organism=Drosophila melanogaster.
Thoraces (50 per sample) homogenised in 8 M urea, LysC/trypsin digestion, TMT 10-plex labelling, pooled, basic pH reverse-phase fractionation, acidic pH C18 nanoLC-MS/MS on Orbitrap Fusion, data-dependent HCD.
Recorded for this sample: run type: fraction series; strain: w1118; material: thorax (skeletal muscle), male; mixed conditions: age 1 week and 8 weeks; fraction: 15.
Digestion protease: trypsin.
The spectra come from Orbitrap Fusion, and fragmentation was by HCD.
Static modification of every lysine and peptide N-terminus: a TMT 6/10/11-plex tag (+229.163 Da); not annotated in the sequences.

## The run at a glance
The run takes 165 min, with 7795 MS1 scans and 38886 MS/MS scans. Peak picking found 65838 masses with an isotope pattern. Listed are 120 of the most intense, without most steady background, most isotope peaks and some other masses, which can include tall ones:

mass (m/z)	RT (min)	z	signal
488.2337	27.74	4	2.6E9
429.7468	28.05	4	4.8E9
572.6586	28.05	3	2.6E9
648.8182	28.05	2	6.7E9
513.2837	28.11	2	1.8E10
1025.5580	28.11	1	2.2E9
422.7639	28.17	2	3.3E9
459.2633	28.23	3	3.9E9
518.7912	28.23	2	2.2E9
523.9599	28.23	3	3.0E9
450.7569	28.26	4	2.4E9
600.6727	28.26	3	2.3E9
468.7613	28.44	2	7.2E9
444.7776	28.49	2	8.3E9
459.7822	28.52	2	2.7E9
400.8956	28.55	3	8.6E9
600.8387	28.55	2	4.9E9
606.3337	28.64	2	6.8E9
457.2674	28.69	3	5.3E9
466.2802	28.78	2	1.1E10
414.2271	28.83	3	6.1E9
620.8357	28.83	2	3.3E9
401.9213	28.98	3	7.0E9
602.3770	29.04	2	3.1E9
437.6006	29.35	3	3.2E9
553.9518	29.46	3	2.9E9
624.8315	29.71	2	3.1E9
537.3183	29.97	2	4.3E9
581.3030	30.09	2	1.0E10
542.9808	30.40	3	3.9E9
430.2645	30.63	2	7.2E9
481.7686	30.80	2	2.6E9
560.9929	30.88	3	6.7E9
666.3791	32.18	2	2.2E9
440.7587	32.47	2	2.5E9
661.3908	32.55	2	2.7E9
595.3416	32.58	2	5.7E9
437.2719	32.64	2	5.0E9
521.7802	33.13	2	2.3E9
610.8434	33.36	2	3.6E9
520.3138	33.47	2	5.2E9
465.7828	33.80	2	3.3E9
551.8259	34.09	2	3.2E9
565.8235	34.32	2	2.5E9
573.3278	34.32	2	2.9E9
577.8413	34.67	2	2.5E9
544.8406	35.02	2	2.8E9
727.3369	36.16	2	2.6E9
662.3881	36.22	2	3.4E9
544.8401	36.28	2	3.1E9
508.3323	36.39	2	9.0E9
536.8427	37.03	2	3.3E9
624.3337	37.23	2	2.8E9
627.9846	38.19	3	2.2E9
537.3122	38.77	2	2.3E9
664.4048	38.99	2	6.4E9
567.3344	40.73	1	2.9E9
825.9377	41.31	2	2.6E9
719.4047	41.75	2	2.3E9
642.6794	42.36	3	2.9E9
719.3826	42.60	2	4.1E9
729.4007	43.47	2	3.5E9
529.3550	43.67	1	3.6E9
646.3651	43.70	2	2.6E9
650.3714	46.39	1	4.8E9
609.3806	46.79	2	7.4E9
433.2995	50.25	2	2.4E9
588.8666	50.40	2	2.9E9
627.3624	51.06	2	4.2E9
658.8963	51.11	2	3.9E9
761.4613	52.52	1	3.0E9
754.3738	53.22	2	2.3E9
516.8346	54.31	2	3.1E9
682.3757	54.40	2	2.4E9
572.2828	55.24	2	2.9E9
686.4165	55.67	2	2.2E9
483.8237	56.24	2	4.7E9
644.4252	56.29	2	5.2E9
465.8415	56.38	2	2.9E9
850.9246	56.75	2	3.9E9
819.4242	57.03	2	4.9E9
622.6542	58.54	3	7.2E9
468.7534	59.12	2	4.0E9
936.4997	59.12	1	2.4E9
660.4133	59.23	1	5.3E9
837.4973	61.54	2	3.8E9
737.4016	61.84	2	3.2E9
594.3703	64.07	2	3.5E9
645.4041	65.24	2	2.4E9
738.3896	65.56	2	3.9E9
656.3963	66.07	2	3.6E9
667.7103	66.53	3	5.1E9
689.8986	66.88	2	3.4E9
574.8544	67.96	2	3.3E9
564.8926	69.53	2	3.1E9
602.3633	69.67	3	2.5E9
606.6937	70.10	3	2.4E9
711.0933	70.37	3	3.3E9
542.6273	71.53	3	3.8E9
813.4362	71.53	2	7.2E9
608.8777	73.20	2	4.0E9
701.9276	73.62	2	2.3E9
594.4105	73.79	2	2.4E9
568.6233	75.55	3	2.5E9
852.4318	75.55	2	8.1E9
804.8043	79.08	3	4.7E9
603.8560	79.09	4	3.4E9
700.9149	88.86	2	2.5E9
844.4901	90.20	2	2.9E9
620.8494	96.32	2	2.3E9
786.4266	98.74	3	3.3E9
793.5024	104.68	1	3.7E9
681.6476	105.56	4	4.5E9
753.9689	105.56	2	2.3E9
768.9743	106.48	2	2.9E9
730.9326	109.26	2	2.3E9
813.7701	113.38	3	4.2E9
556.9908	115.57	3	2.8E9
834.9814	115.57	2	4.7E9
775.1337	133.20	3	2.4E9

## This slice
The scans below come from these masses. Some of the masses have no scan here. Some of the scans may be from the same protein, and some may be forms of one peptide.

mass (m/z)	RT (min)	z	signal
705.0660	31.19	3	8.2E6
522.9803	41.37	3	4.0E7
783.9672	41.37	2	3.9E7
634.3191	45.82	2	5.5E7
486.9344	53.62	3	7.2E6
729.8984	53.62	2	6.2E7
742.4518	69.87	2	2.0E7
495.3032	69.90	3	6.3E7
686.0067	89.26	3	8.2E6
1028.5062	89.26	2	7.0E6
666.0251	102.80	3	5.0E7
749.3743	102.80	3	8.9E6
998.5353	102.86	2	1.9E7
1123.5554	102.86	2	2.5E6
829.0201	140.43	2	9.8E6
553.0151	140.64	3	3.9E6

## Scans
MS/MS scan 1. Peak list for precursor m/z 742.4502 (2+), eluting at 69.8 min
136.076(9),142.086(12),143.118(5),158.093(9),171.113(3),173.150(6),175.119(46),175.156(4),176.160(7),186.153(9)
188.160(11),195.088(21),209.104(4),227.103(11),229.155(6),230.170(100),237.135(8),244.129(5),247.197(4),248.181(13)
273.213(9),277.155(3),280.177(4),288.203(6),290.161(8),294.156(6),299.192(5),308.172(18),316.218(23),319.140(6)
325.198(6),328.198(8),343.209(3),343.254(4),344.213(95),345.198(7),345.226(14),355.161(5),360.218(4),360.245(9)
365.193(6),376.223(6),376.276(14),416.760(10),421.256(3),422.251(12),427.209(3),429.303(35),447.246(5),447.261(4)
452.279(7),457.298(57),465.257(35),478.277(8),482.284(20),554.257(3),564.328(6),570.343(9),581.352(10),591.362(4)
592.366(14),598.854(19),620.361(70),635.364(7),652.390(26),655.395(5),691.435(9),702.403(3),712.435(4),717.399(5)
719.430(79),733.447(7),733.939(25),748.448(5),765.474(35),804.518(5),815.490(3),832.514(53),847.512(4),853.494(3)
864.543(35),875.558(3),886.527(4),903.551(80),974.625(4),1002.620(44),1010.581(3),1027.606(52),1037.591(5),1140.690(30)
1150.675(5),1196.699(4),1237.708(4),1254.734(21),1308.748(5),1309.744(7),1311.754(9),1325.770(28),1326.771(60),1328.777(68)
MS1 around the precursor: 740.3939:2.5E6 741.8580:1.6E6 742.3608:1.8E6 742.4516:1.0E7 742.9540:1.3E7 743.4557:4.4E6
ID: NLYVIAVHGIR (prob. 0.99)
From: Large ribosomal subunit protein uL14 (RpL23, P48159)
Identified fragments:
  136.076 immonium Y
  143.118 int AV-CO
  158.093 y1-NH3
  171.113 int AV
  175.119 y1
  195.088 int HG
  230.170 cleaved tag
  237.135 int VH
  277.155 int LY
  288.203 y2
  294.156 int VHG
  308.172 int AVH
  316.218 a1
  328.198 y3-NH3
  344.213 b1
  345.226 y3
  365.193 int AVHG
  376.223 int LYV
  421.256 int IAVH
  429.303 a2
  447.261 int YVIA
  457.298 b2
  465.257 y4-NH3
  482.284 y4
  564.328 y5-NH3
  570.343 b8++
  581.352 y5
  592.366 a3
  598.854 b9++
  620.361 b3
  635.364 y6-NH3
  652.390 y6
  655.395 b10++
  691.435 a4
  702.403 b4-NH3
  719.430 b4
  733.447 p-H2O++
  733.939 p-NH3++
  748.448 y7-NH3
  765.474 y7
  804.518 a5
  815.490 b5-NH3
  832.514 b5
  847.512 y8-NH3
  864.543 y8
  875.558 a6
  886.527 b6-NH3
  903.551 b6
  974.625 a7
  1002.620 b7
  1010.581 y9-NH3
  1027.606 y9
  1140.690 y10
  1196.699 b9

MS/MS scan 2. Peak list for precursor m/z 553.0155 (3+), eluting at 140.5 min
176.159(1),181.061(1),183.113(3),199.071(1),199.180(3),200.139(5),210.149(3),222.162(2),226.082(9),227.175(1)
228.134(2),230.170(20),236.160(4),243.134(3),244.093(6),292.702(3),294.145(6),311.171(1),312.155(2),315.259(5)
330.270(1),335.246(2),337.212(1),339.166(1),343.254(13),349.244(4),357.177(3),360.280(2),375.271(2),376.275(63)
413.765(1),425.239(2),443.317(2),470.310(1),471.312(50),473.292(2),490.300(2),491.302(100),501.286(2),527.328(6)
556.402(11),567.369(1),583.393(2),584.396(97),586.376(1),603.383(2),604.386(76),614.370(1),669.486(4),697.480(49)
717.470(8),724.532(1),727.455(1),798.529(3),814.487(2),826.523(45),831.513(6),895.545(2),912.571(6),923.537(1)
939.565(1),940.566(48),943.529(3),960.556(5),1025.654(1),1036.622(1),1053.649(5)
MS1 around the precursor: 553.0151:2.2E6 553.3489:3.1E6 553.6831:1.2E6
ID: IQLIENLLDK (prob. 0.99)
From: Phosphoglycerate kinase (Pgk, Q01604)
Identified fragments:
  199.180 int LI-CO
  200.139 int NL-CO
  226.082 int EN-H2O
  227.175 int LI
  228.134 int NL
  230.170 cleaved tag
  243.134 int IE
  244.093 int EN
  315.259 a1
  339.166 int IEN-H2O
  343.254 b1
  357.177 int IEN
  376.275 y1
  443.317 a2
  471.312 b2
  473.292 y2-H2O
  491.302 y2
  556.402 a3
  567.369 b3-NH3
  584.396 b3
  586.376 y3-H2O
  604.386 y3
  669.486 a4
  697.480 b4
  717.470 y4
  798.529 a5
  814.487 y5-NH3
  826.523 b5
  831.513 y5
  912.571 a6
  923.537 b6-NH3
  940.566 b6
  943.529 y6-NH3
  960.556 y6
  1025.654 a7
  1036.622 b7-NH3
  1053.649 b7

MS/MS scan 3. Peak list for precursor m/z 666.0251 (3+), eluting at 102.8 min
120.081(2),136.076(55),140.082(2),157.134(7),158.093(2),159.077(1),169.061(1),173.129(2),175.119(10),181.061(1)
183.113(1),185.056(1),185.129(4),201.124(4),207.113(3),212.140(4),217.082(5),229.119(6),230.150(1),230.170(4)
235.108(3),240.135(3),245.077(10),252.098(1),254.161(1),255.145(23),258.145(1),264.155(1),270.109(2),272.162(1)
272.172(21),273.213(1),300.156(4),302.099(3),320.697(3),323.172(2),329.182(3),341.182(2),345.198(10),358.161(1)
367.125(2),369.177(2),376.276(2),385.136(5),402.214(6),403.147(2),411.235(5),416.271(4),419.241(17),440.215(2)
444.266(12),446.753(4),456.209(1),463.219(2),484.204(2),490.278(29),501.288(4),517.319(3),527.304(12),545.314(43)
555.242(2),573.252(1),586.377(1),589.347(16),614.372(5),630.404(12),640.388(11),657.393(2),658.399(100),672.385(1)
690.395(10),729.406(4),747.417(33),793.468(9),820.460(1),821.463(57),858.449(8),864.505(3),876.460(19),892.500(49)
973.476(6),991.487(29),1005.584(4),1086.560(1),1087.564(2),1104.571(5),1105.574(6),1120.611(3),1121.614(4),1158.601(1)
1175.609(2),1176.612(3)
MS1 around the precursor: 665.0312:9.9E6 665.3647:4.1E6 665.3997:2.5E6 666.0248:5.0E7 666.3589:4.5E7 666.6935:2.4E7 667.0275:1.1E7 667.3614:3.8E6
ID: DVTLYAIDEGTVAFPR (prob. 0.99)
From: Nicotinate phosphoribosyltransferase (Naprt, Q9VQX4)
Identified fragments:
  120.081 immonium F
  136.076 immonium Y
  157.134 int AI-CO
  158.093 y1-NH3
  159.077 int GT
  173.129 int VT-CO
  175.119 y1
  183.113 int VT-H2O
  185.129 int AI
  201.124 int VT
  207.113 int YA-CO
  217.082 int DE-CO
  229.119 int ID
  230.170 cleaved tag
  235.108 int YA
  240.135 int GTV-H2O
  245.077 int DE
  254.161 y2-H2O
  255.145 y2-NH3
  258.145 int GTV
  272.162 int TVA
  272.172 y2
  300.156 int AID
  302.099 int DEG
  329.182 int GTVA
  345.198 b1
  358.161 int IDE
  402.214 y3-NH3
  403.147 int DEGT
  416.271 a2
  419.241 y3
  444.266 b2
  463.219 int YAID
  490.278 y4
  517.319 a3
  527.304 b3-H2O
  545.314 b3
  589.347 y5
  630.404 a4
  640.388 b4-H2O
  658.399 b4
  672.385 y6-H2O
  690.395 y6
  729.406 y7-H2O
  747.417 y7
  793.468 a5
  821.463 b5
  858.449 y8-H2O
  864.505 a6
  876.460 y8
  892.500 b6
  973.476 y9-H2O
  991.487 y9
  1005.584 b7
  1086.560 y10-H2O
  1087.564 y10-H2O iso1
  1104.571 y10
  1105.574 y10 iso1
  1120.611 b8
  1121.614 b8 iso1
  1175.609 y11
  1176.612 y11 iso1

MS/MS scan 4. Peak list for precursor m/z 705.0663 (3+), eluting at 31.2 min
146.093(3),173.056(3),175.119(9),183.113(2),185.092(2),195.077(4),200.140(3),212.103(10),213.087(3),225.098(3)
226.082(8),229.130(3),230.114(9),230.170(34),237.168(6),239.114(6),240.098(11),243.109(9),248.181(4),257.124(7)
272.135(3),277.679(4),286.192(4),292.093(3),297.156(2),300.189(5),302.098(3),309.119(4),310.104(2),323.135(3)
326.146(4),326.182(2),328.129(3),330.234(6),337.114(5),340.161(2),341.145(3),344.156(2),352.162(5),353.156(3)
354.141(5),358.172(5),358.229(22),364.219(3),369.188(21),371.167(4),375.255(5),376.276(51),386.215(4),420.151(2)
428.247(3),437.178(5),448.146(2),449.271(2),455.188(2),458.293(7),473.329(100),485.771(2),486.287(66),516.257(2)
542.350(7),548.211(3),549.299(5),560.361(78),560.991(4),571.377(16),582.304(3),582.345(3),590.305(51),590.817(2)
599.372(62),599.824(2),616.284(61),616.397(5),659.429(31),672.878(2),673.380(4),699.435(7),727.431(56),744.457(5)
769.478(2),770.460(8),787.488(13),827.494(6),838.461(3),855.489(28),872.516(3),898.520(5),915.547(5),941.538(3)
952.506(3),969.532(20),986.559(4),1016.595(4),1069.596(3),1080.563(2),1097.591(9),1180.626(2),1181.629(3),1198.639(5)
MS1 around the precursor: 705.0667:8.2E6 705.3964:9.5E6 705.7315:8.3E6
ID: QQIQQNQTQQVSPK (prob. 0.99)
From: Klarsicht protein (klar, Q9Y0E4)
Identified fragments:
  185.092 int SP
  212.103 int QT-H2O
  229.130 int QQ-CO
  230.114 int QT
  230.170 cleaved tag
  237.168 y2++
  243.109 int QN
  257.124 int QQ
  326.146 int NQT-H2O
  330.234 a1
  340.161 int QTQ-H2O
  344.156 int NQT
  358.172 int QTQ
  358.229 b1
  371.167 int QQN
  376.276 y1
  449.271 y6-H2O++
  458.293 a2
  473.329 y2
  486.287 b2
  542.350 y3-H2O
  560.361 y3
  571.377 a3
  582.345 b3-NH3
  599.372 b3
  659.429 y4
  699.435 a4
  727.431 b4
  769.478 y5-H2O
  770.460 y5-NH3
  787.488 y5
  827.494 a5
  838.461 b5-NH3
  855.489 b5
  898.520 y6-NH3
  915.547 y6
  941.538 a6
  952.506 b6-NH3
  969.532 b6
  1016.595 y7
  1069.596 a7
  1080.563 b7-NH3
  1097.591 b7
  1180.626 b8-H2O
  1181.629 b8-H2O iso1
  1198.639 b8

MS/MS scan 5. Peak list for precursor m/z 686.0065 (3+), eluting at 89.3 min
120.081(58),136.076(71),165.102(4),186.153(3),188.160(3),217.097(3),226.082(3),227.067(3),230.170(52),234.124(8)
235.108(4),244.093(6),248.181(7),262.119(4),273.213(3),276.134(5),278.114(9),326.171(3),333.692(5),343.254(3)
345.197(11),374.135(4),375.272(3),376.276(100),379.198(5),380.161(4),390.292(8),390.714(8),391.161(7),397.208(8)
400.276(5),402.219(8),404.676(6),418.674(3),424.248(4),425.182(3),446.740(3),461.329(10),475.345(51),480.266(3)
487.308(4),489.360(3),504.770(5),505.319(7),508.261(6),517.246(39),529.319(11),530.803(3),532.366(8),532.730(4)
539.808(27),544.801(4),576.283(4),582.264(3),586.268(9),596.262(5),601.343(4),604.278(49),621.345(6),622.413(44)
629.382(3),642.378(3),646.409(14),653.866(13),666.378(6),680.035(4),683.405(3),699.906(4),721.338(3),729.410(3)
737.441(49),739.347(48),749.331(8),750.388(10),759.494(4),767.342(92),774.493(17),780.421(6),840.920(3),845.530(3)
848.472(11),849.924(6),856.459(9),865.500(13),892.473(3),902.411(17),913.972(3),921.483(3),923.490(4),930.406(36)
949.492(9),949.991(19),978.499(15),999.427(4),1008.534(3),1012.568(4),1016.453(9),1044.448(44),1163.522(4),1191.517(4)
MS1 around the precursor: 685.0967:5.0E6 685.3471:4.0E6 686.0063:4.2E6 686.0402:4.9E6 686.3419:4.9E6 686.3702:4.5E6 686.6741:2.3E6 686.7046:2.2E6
ID: GDDSYYNFQDFVK (prob. 0.99)
From: Aminopeptidase (CG5839, Q8SWX4)
Identified fragments:
  120.081 immonium F
  136.076 immonium Y
  230.170 cleaved tag
  234.124 int NF-CO
  244.093 int QD
  262.119 int NF
  276.134 int FQ
  278.114 int YN
  376.276 y1
  391.161 int FQD
  402.219 b2
  424.248 y5-H2O++
  425.182 int YNF
  475.345 y2
  517.246 b3
  576.283 a4
  586.268 b4-H2O
  604.278 b4
  622.413 y3
  737.441 y4
  739.347 a5
  749.331 b5-H2O
  767.342 b5
  848.472 y5-NH3
  865.500 y5
  902.411 a6
  930.406 b6
  1012.568 y6
  1016.453 a7
  1044.448 b7
  1163.522 a8
  1191.517 b8

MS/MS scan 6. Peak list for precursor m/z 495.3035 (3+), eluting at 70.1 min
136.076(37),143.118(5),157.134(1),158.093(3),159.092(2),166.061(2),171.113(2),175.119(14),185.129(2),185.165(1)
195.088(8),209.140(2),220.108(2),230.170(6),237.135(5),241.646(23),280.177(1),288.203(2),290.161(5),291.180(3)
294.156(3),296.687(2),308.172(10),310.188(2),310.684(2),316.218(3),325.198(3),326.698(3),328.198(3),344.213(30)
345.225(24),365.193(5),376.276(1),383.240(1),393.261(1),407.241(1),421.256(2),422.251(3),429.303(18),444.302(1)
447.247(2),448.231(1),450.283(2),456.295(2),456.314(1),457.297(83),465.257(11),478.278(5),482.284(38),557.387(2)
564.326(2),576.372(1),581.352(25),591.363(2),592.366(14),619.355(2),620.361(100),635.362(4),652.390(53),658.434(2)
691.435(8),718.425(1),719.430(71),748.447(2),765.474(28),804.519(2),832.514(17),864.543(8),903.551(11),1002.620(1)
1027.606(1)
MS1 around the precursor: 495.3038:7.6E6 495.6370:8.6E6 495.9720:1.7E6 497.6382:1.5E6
The same neutral mass as scan 1, at another charge and at about the same time. Shared peaks include that scan's y2, y3, y4, y5, y6, y7, y8 and y9.
ID: NLYVIAVHGIR (prob. 0.99)
From: Large ribosomal subunit protein uL14 (RpL23, P48159)
Identified fragments:
  136.076 immonium Y
  143.118 int AV-CO
  157.134 int IA-CO
  158.093 y1-NH3
  171.113 int AV
  175.119 y1
  185.129 int IA
  195.088 int HG
  209.140 int VH-CO
  230.170 cleaved tag
  237.135 int VH
  241.646 y4++
  288.203 y2
  291.180 y5++
  294.156 int VHG
  308.172 int AVH
  316.218 a1
  326.698 y6++
  328.198 y3-NH3
  344.213 b1
  345.225 y3
  365.193 int AVHG
  383.240 y7++
  407.241 int VHGI
  421.256 int IAVH
  429.303 a2
  457.297 b2
  465.257 y4-NH3
  482.284 y4
  564.326 y5-NH3
  581.352 y5
  592.366 a3
  620.361 b3
  635.362 y6-NH3
  652.390 y6
  691.435 a4
  719.430 b4
  748.447 y7-NH3
  765.474 y7
  804.519 a5
  832.514 b5
  864.543 y8
  903.551 b6
  1002.620 b7
  1027.606 y9

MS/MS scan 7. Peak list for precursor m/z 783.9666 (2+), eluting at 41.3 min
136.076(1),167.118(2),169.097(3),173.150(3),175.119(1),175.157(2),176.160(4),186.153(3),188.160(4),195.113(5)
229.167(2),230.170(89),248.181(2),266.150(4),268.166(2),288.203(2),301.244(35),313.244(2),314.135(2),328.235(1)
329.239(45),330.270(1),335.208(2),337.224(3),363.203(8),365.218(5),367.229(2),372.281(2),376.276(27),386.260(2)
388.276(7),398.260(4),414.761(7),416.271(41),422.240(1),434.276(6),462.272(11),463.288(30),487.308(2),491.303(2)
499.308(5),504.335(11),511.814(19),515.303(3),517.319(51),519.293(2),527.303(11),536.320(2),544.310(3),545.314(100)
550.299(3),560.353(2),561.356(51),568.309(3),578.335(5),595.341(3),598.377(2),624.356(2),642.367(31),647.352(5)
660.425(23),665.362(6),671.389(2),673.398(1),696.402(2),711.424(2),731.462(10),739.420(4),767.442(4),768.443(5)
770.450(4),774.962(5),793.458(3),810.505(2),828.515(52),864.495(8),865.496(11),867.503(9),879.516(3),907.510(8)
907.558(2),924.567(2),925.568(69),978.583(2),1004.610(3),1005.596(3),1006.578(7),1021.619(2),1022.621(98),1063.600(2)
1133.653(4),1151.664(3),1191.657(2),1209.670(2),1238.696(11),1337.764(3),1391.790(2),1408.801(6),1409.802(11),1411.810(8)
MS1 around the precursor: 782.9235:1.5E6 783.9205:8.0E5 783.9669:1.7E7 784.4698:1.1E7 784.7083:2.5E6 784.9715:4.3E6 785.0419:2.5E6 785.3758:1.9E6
ID: VSEPPPAVGQK (prob. 0.99)
From: Nicotinate phosphoribosyltransferase (Naprt, Q9VQX4)
Identified fragments:
  167.118 int PP-CO
  169.097 int PA
  195.113 int PP
  230.170 cleaved tag
  266.150 int PPA
  268.166 int PAV
  301.244 a1
  314.135 int SEP
  329.239 b1
  363.203 int PPPA
  365.218 int PPAV
  376.276 y1
  388.276 a2
  398.260 b2-H2O
  414.761 y6++
  416.271 b2
  422.240 int PPAVG
  462.272 int PPPAV
  463.288 y7++
  487.308 y2-NH3
  504.335 y2
  511.814 y8++
  517.319 a3
  519.293 int PPPAVG
  527.303 b3-H2O
  545.314 b3
  550.299 int PPAVGQ
  561.356 y3
  624.356 b4-H2O
  642.367 b4
  660.425 y4
  711.424 a5
  731.462 y5
  739.420 b5
  774.962 p-H2O++
  828.515 y6
  879.516 a7
  907.510 b7
  925.568 y7
  978.583 a8
  1005.596 y8-NH3
  1006.578 b8
  1022.621 y8
  1063.600 b9
  1133.653 y9-H2O
  1151.664 y9
  1191.657 b10
  1238.696 y10

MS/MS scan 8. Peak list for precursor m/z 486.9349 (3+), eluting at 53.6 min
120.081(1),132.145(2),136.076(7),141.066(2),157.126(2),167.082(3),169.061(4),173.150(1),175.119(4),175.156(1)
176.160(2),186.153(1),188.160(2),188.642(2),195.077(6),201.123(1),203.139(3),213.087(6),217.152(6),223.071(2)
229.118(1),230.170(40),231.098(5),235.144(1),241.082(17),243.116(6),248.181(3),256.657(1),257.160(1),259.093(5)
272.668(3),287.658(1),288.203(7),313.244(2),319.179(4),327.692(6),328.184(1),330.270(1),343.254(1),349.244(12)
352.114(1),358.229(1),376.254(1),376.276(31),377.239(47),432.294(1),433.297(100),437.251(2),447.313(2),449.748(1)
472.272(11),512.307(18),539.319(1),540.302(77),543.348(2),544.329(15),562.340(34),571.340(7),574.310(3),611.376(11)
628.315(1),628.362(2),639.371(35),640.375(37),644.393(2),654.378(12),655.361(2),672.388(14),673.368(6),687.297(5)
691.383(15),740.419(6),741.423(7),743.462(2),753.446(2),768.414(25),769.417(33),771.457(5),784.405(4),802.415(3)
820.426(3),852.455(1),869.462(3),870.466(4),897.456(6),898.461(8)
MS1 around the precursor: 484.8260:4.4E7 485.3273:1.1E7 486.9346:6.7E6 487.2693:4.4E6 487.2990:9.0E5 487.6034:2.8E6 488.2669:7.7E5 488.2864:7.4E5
ID: FYVEEEGK (prob. 0.99)
From: Phosphoglycerate kinase (Pgk, Q01604)
Identified fragments:
  120.081 immonium F
  136.076 immonium Y
  188.642 y1++
  201.123 int VE-CO
  217.152 y2++
  229.118 int VE
  230.170 cleaved tag
  231.098 int EE-CO
  241.082 int EE-H2O
  259.093 int EE
  272.668 y3-H2O++
  349.244 a1
  376.276 y1
  377.239 b1
  433.297 y2
  512.307 a2
  540.302 b2
  544.329 y3-H2O
  562.340 y3
  611.376 a3
  639.371 b3
  673.368 y4-H2O
  691.383 y4
  740.419 a4
  768.414 b4
  802.415 y5-H2O
  820.426 y5
  869.462 a5
  897.456 b5

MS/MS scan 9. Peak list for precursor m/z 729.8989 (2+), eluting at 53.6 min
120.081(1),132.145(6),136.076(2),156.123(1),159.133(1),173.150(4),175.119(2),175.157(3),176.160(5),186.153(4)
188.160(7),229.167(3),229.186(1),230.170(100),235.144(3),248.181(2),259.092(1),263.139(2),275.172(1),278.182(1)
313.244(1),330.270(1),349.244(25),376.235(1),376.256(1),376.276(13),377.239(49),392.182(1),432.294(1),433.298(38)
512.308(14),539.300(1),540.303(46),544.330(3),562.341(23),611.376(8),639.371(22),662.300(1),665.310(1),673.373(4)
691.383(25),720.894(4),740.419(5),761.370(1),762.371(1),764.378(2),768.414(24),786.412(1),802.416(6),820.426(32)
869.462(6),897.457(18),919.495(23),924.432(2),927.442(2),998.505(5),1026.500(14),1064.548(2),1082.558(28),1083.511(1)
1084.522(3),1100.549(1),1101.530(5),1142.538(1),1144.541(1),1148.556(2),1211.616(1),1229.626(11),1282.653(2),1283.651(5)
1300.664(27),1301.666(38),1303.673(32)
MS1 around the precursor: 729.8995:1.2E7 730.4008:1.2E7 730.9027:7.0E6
The same neutral mass as scan 8, in a different charge state and at about the same time. Shared peaks include that scan's b3, b4, b5, y1, y2, y3, y4 and y5.
ID: FYVEEEGK (prob. 0.99)
From: Phosphoglycerate kinase (Pgk, Q01604)
Identified fragments:
  120.081 immonium F
  136.076 immonium Y
  230.170 cleaved tag
  235.144 int YV-CO
  259.092 int EE
  263.139 int YV
  349.244 a1
  376.276 y1
  377.239 b1
  392.182 int YVE
  433.298 y2
  512.308 a2
  540.303 b2
  544.330 y3-H2O
  562.341 y3
  611.376 a3
  639.371 b3
  673.373 y4-H2O
  691.383 y4
  720.894 p-H2O++
  740.419 a4
  768.414 b4
  802.416 y5-H2O
  820.426 y5
  869.462 a5
  897.457 b5
  919.495 y6
  998.505 a6
  1026.500 b6
  1064.548 y7-H2O
  1082.558 y7

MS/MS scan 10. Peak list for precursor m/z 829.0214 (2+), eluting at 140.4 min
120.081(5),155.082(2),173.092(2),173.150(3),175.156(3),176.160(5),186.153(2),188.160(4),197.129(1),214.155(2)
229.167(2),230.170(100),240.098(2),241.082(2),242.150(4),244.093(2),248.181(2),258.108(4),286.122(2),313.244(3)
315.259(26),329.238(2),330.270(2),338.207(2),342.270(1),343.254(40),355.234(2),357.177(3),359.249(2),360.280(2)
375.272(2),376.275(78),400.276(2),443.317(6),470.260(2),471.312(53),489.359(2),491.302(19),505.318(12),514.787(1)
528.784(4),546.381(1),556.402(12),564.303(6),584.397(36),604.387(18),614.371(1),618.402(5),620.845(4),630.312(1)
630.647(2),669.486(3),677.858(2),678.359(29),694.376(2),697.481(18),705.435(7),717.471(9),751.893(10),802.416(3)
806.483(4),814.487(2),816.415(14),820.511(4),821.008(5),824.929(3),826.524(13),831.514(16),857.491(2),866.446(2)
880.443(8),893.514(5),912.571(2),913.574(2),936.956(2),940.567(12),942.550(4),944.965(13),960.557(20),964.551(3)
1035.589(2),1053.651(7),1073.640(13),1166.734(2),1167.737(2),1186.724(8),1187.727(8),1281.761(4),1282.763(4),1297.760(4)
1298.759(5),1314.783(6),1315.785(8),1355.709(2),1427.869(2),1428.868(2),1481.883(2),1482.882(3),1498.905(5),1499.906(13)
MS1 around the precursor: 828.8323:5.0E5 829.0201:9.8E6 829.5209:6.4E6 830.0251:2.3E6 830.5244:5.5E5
The same neutral mass as scan 2, at another charge and at about the same time. The peaks in common include that scan's b6, b7, y1, y2, y3, y4, y5 and y6.
ID: IQLIENLLDK (prob. 0.99)
From: Phosphoglycerate kinase (Pgk, Q01604)
Identified fragments:
  214.155 int QL-CO
  230.170 cleaved tag
  242.150 int QL
  244.093 int EN
  315.259 a1
  343.254 b1
  355.234 int QLI
  357.177 int IEN
  359.249 y1-NH3
  376.275 y1
  443.317 a2
  470.260 int LIEN
  471.312 b2
  491.302 y2
  556.402 a3
  584.397 b3
  604.387 y3
  669.486 a4
  697.481 b4
  717.471 y4
  814.487 y5-NH3
  820.511 p-NH3++
  821.008 p-NH3++ iso1
  826.524 b5
  831.514 y5
  912.571 a6
  913.574 a6 iso1
  940.567 b6
  942.550 y6-H2O
  960.557 y6
  1053.651 b7
  1073.640 y7
  1166.734 b8
  1167.737 b8 iso1
  1186.724 y8
  1187.727 y8 iso1
  1281.761 b9
  1282.763 b9 iso1
  1297.760 y9-NH3
  1298.759 y9-NH3 iso1
  1314.783 y9
  1315.785 y9 iso1

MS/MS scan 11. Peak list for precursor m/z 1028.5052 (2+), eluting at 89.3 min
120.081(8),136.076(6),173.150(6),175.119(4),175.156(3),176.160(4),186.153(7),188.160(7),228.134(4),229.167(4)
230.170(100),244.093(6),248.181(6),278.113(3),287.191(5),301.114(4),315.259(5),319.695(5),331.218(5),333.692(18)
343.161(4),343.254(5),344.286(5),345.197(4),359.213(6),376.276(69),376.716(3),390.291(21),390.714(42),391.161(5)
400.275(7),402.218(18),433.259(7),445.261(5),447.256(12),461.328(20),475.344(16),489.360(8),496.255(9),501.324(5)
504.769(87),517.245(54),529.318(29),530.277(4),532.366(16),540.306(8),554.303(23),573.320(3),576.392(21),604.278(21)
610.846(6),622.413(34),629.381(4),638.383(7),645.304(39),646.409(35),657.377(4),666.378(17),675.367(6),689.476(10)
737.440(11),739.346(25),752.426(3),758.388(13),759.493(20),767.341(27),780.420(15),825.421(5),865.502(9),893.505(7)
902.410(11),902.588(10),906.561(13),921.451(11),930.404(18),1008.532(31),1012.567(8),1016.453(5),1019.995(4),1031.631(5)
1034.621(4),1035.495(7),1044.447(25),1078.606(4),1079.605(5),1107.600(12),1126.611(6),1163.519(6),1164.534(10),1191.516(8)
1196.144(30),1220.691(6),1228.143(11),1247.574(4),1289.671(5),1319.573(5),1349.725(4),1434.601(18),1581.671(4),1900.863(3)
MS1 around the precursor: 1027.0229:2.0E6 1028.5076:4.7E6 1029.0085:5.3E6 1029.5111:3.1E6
The same neutral mass as scan 5, in a different charge state and at about the same time. Recurring here: that scan's b7, b8, y1, y2, y3, y4, y5 and y6.
ID: GDDSYYNFQDFVK (prob. 0.99)
From: Aminopeptidase (CG5839, Q8SWX4)
Identified fragments:
  120.081 immonium F
  136.076 immonium Y
  230.170 cleaved tag
  287.191 b1
  376.276 y1
  391.161 int FQD
  402.218 b2
  475.344 y2
  517.245 b3
  604.278 b4
  622.413 y3
  737.440 y4
  739.346 a5
  767.341 b5
  865.502 y5
  902.410 a6
  930.404 b6
  1012.567 y6
  1016.453 a7
  1019.995 p-NH3++
  1044.447 b7
  1126.611 y7
  1163.519 a8
  1191.516 b8
  1289.671 y8
  1319.573 b9
  1434.601 b10
  1581.671 b11

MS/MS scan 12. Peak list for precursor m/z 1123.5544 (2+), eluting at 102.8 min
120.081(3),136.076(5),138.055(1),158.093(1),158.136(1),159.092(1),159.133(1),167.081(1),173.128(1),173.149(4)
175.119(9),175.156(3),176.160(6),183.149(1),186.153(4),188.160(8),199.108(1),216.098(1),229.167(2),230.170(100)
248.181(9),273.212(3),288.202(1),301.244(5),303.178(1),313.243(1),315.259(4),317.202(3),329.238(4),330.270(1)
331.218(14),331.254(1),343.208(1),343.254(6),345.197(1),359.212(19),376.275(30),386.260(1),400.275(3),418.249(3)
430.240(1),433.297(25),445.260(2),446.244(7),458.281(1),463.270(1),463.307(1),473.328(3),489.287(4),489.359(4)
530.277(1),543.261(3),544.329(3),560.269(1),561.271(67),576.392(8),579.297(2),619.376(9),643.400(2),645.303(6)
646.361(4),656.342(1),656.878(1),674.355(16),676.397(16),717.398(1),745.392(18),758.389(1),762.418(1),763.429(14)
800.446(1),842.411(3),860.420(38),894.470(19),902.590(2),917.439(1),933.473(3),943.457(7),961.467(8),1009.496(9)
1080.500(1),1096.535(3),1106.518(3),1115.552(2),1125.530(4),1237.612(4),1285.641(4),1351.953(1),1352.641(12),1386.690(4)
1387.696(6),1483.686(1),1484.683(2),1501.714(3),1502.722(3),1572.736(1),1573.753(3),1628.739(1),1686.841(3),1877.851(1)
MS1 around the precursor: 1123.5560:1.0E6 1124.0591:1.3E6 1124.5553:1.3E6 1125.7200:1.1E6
ID: ESDLADTYLDMSGWGK (prob. 0.99)
From: Beta-galactosidase (Ect3, Q9VGE7)
Identified fragments:
  136.076 immonium Y
  159.092 immonium W
  230.170 cleaved tag
  331.218 a1
  359.212 b1
  376.275 y1
  418.249 a2
  433.297 y2
  446.244 b2
  543.261 b3-H2O
  561.271 b3
  619.376 y3
  646.361 a4
  656.342 b4-H2O
  674.355 b4
  676.397 y4
  717.398 a5
  745.392 b5
  763.429 y5
  842.411 b6-H2O
  860.420 b6
  894.470 y6
  933.473 a7
  943.457 b7-H2O
  961.467 b7
  1009.496 y7
  1106.518 b8-H2O
  1237.612 b9
  1285.641 y9
  1352.641 b10
  1386.690 y10
  1387.696 y10 iso1
  1483.686 b11
  1484.683 y11-NH3
  1501.714 y11
  1502.722 y11 iso1

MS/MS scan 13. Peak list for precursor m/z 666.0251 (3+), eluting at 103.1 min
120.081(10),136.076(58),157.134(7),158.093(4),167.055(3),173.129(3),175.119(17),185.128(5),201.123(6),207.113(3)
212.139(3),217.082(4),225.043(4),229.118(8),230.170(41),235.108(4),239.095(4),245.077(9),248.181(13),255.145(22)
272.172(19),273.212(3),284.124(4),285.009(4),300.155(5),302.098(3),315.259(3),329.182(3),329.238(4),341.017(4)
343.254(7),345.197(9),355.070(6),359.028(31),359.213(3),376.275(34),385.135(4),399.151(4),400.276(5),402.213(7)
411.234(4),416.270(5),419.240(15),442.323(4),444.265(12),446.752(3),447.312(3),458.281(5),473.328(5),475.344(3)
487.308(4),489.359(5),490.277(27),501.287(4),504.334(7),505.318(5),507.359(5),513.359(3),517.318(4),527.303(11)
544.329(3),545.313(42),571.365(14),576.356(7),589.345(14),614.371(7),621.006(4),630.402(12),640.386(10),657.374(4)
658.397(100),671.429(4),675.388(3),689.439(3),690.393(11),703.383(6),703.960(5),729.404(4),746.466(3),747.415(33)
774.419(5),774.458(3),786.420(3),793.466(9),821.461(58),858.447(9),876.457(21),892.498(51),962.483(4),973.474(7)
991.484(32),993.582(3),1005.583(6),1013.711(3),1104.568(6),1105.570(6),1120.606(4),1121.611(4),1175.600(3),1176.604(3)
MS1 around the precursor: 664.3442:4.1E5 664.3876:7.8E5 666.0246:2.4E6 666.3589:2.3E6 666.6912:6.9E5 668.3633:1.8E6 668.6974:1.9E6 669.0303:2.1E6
Same precursor as scan 3 and at about the same time. Shared peaks include that scan's y4, y5, y6, y7, y8, y9, y10 and y11.
ID: DVTLYAIDEGTVAFPR (prob. 0.99)
From: Nicotinate phosphoribosyltransferase (Naprt, Q9VQX4)
Identified fragments:
  120.081 immonium F
  136.076 immonium Y
  157.134 int AI-CO
  158.093 y1-NH3
  173.129 int VT-CO
  175.119 y1
  185.128 int AI
  201.123 int VT
  207.113 int YA-CO
  217.082 int DE-CO
  229.118 int ID
  230.170 cleaved tag
  235.108 int YA
  245.077 int DE
  255.145 y2-NH3
  272.172 y2
  300.155 int AID
  302.098 int DEG
  329.182 int GTVA
  345.197 b1
  402.213 y3-NH3
  416.270 a2
  419.240 y3
  444.265 b2
  490.277 y4
  517.318 a3
  527.303 b3-H2O
  545.313 b3
  589.345 y5
  630.402 a4
  640.386 b4-H2O
  658.397 b4
  690.393 y6
  729.404 y7-H2O
  747.415 y7
  793.466 a5
  821.461 b5
  858.447 y8-H2O
  876.457 y8
  892.498 b6
  973.474 y9-H2O
  991.484 y9
  1005.583 b7
  1104.568 y10
  1105.570 y10 iso1
  1120.606 b8
  1121.611 b8 iso1
  1175.600 y11
  1176.604 y11 iso1

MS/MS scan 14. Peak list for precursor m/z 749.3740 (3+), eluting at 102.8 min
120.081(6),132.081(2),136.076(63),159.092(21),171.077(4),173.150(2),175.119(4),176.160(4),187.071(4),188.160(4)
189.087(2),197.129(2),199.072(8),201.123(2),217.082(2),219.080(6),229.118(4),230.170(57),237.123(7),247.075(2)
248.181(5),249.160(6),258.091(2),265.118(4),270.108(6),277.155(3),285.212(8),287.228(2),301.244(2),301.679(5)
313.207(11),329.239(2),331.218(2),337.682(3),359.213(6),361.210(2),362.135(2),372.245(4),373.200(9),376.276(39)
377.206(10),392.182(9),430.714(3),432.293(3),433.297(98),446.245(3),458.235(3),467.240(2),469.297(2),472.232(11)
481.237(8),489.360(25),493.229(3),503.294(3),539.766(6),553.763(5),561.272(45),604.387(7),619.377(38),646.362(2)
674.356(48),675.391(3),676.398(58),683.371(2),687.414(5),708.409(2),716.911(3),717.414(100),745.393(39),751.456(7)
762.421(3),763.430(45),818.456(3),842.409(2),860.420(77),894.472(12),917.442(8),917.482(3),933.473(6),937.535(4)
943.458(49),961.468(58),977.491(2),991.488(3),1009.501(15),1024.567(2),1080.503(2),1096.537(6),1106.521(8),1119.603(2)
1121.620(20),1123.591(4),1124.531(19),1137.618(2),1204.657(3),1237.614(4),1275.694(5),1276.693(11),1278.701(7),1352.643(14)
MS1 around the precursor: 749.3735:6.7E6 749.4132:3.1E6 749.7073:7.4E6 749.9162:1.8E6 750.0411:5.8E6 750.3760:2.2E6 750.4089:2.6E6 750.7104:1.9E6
Same neutral mass as scan 12, at another charge and at about the same time. Recurring here: scan 12's b10, y1, y2, y3, y4, y5, y6 and y7.
ID: ESDLADTYLDMSGWGK (prob. 0.99)
From: Beta-galactosidase (Ect3, Q9VGE7)
Identified fragments:
  136.076 immonium Y
  159.092 immonium W
  187.071 int AD
  189.087 int DT-CO
  199.072 int DT-H2O
  201.123 int DL-CO
  217.082 int DT
  219.080 int MS
  229.118 int DL
  230.170 cleaved tag
  237.123 int TY-CO
  247.075 int DM
  249.160 int YL-CO
  265.118 int TY
  277.155 int YL
  301.679 y3-NH3++
  331.218 a1
  359.213 b1
  376.276 y1
  392.182 int YLD
  433.297 y2
  446.245 b2
  493.229 int DTYL
  561.272 b3
  619.377 y3
  646.362 a4
  674.356 b4
  676.398 y4
  745.393 b5
  763.430 y5
  842.409 b6-H2O
  860.420 b6
  894.472 y6
  933.473 a7
  943.458 b7-H2O
  961.468 b7
  991.488 y7-H2O
  1009.501 y7
  1096.537 a8
  1106.521 b8-H2O
  1124.531 b8
  1237.614 b9
  1352.643 b10

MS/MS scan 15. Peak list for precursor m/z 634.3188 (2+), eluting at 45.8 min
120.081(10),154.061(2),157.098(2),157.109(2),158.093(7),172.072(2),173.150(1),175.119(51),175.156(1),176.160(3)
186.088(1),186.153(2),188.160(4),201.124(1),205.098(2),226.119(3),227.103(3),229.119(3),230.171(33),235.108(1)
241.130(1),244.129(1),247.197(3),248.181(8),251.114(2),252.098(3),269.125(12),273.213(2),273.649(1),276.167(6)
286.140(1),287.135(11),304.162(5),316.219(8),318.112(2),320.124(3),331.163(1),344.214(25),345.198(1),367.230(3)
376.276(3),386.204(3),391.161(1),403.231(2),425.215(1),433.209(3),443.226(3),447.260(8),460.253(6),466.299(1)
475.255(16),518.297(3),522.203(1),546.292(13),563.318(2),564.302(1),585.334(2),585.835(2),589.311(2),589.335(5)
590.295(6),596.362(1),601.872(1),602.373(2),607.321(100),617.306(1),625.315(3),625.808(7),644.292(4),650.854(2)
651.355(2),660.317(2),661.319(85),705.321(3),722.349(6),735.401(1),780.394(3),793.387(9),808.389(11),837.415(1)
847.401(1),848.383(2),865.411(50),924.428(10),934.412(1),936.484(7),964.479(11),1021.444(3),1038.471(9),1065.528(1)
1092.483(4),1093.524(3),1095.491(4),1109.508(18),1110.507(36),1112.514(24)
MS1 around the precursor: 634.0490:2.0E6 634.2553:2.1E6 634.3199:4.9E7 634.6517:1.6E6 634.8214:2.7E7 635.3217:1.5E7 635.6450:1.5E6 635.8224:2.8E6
ID: NMADFGVER (prob. 0.99)
From: Evolutionarily conserved signaling intermediate in Toll pathway, mitochondrial (ECSIT, Q9U6M0)
Identified fragments:
  120.081 immonium F
  157.098 int GV
  157.109 y1-H2O
  158.093 y1-NH3
  175.119 y1
  201.124 int VE-CO
  205.098 int FG
  229.119 int VE
  230.171 cleaved tag
  286.140 int GVE
  287.135 y2-NH3
  304.162 y2
  316.219 a1
  318.112 int MAD
  320.124 int DFG
  344.214 b1
  386.204 y3-NH3
  391.161 int ADFG
  403.231 y3
  433.209 int FGVE
  443.226 y4-NH3
  447.260 a2
  460.253 y4
  475.255 b2
  518.297 a3
  546.292 b3
  589.311 y5-H2O
  590.295 y5-NH3
  607.321 y5
  625.315 p-H2O++
  625.808 p-NH3++
  644.292 b4-NH3
  661.319 b4
  705.321 y6-NH3
  722.349 y6
  780.394 a5
  793.387 y7
  808.389 b5
  837.415 a6
  847.401 b6-H2O
  848.383 b6-NH3
  865.411 b6
  924.428 y8
  936.484 a7
  964.479 b7
  1065.528 a8
  1093.524 b8

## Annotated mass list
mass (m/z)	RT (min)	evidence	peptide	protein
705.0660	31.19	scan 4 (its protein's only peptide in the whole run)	QQIQQNQTQQVSPK	klar (rests on one peptide)
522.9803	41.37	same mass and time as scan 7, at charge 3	VSEPPPAVGQK	Naprt
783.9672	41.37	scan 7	VSEPPPAVGQK	Naprt
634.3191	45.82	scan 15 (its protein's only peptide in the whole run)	NMADFGVER	ECSIT (rests on one peptide)
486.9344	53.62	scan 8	FYVEEEGK	Pgk
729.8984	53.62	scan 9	FYVEEEGK	Pgk
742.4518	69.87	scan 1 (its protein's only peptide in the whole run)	NLYVIAVHGIR	RpL23 (rests on one peptide)
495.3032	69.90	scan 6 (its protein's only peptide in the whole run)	NLYVIAVHGIR	RpL23 (rests on one peptide)
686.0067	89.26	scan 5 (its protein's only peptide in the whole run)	GDDSYYNFQDFVK	Aminopeptidase (Q8SWX4) (rests on one peptide)
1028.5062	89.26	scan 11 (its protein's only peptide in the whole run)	GDDSYYNFQDFVK	Aminopeptidase (Q8SWX4) (rests on one peptide)
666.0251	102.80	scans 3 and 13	DVTLYAIDEGTVAFPR	Naprt
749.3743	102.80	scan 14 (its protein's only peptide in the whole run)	ESDLADTYLDMSGWGK	Ect3 (rests on one peptide)
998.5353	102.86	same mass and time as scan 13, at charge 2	DVTLYAIDEGTVAFPR	Naprt
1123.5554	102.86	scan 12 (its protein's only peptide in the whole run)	ESDLADTYLDMSGWGK	Ect3 (rests on one peptide)
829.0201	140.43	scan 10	IQLIENLLDK	Pgk
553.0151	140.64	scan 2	IQLIENLLDK	Pgk

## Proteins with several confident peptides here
- Scans 2, 8, 9 and 10: 2 peptides of Phosphoglycerate kinase (Pgk, Q01604). These scans cover residues 122-129 and 219-228 of its 415 residues.
- Scans 3, 7 and 13: 2 peptides of Nicotinate phosphoribosyltransferase (Naprt, Q9VQX4). These scans cover residues 115-130 and 452-462 of its 555 residues.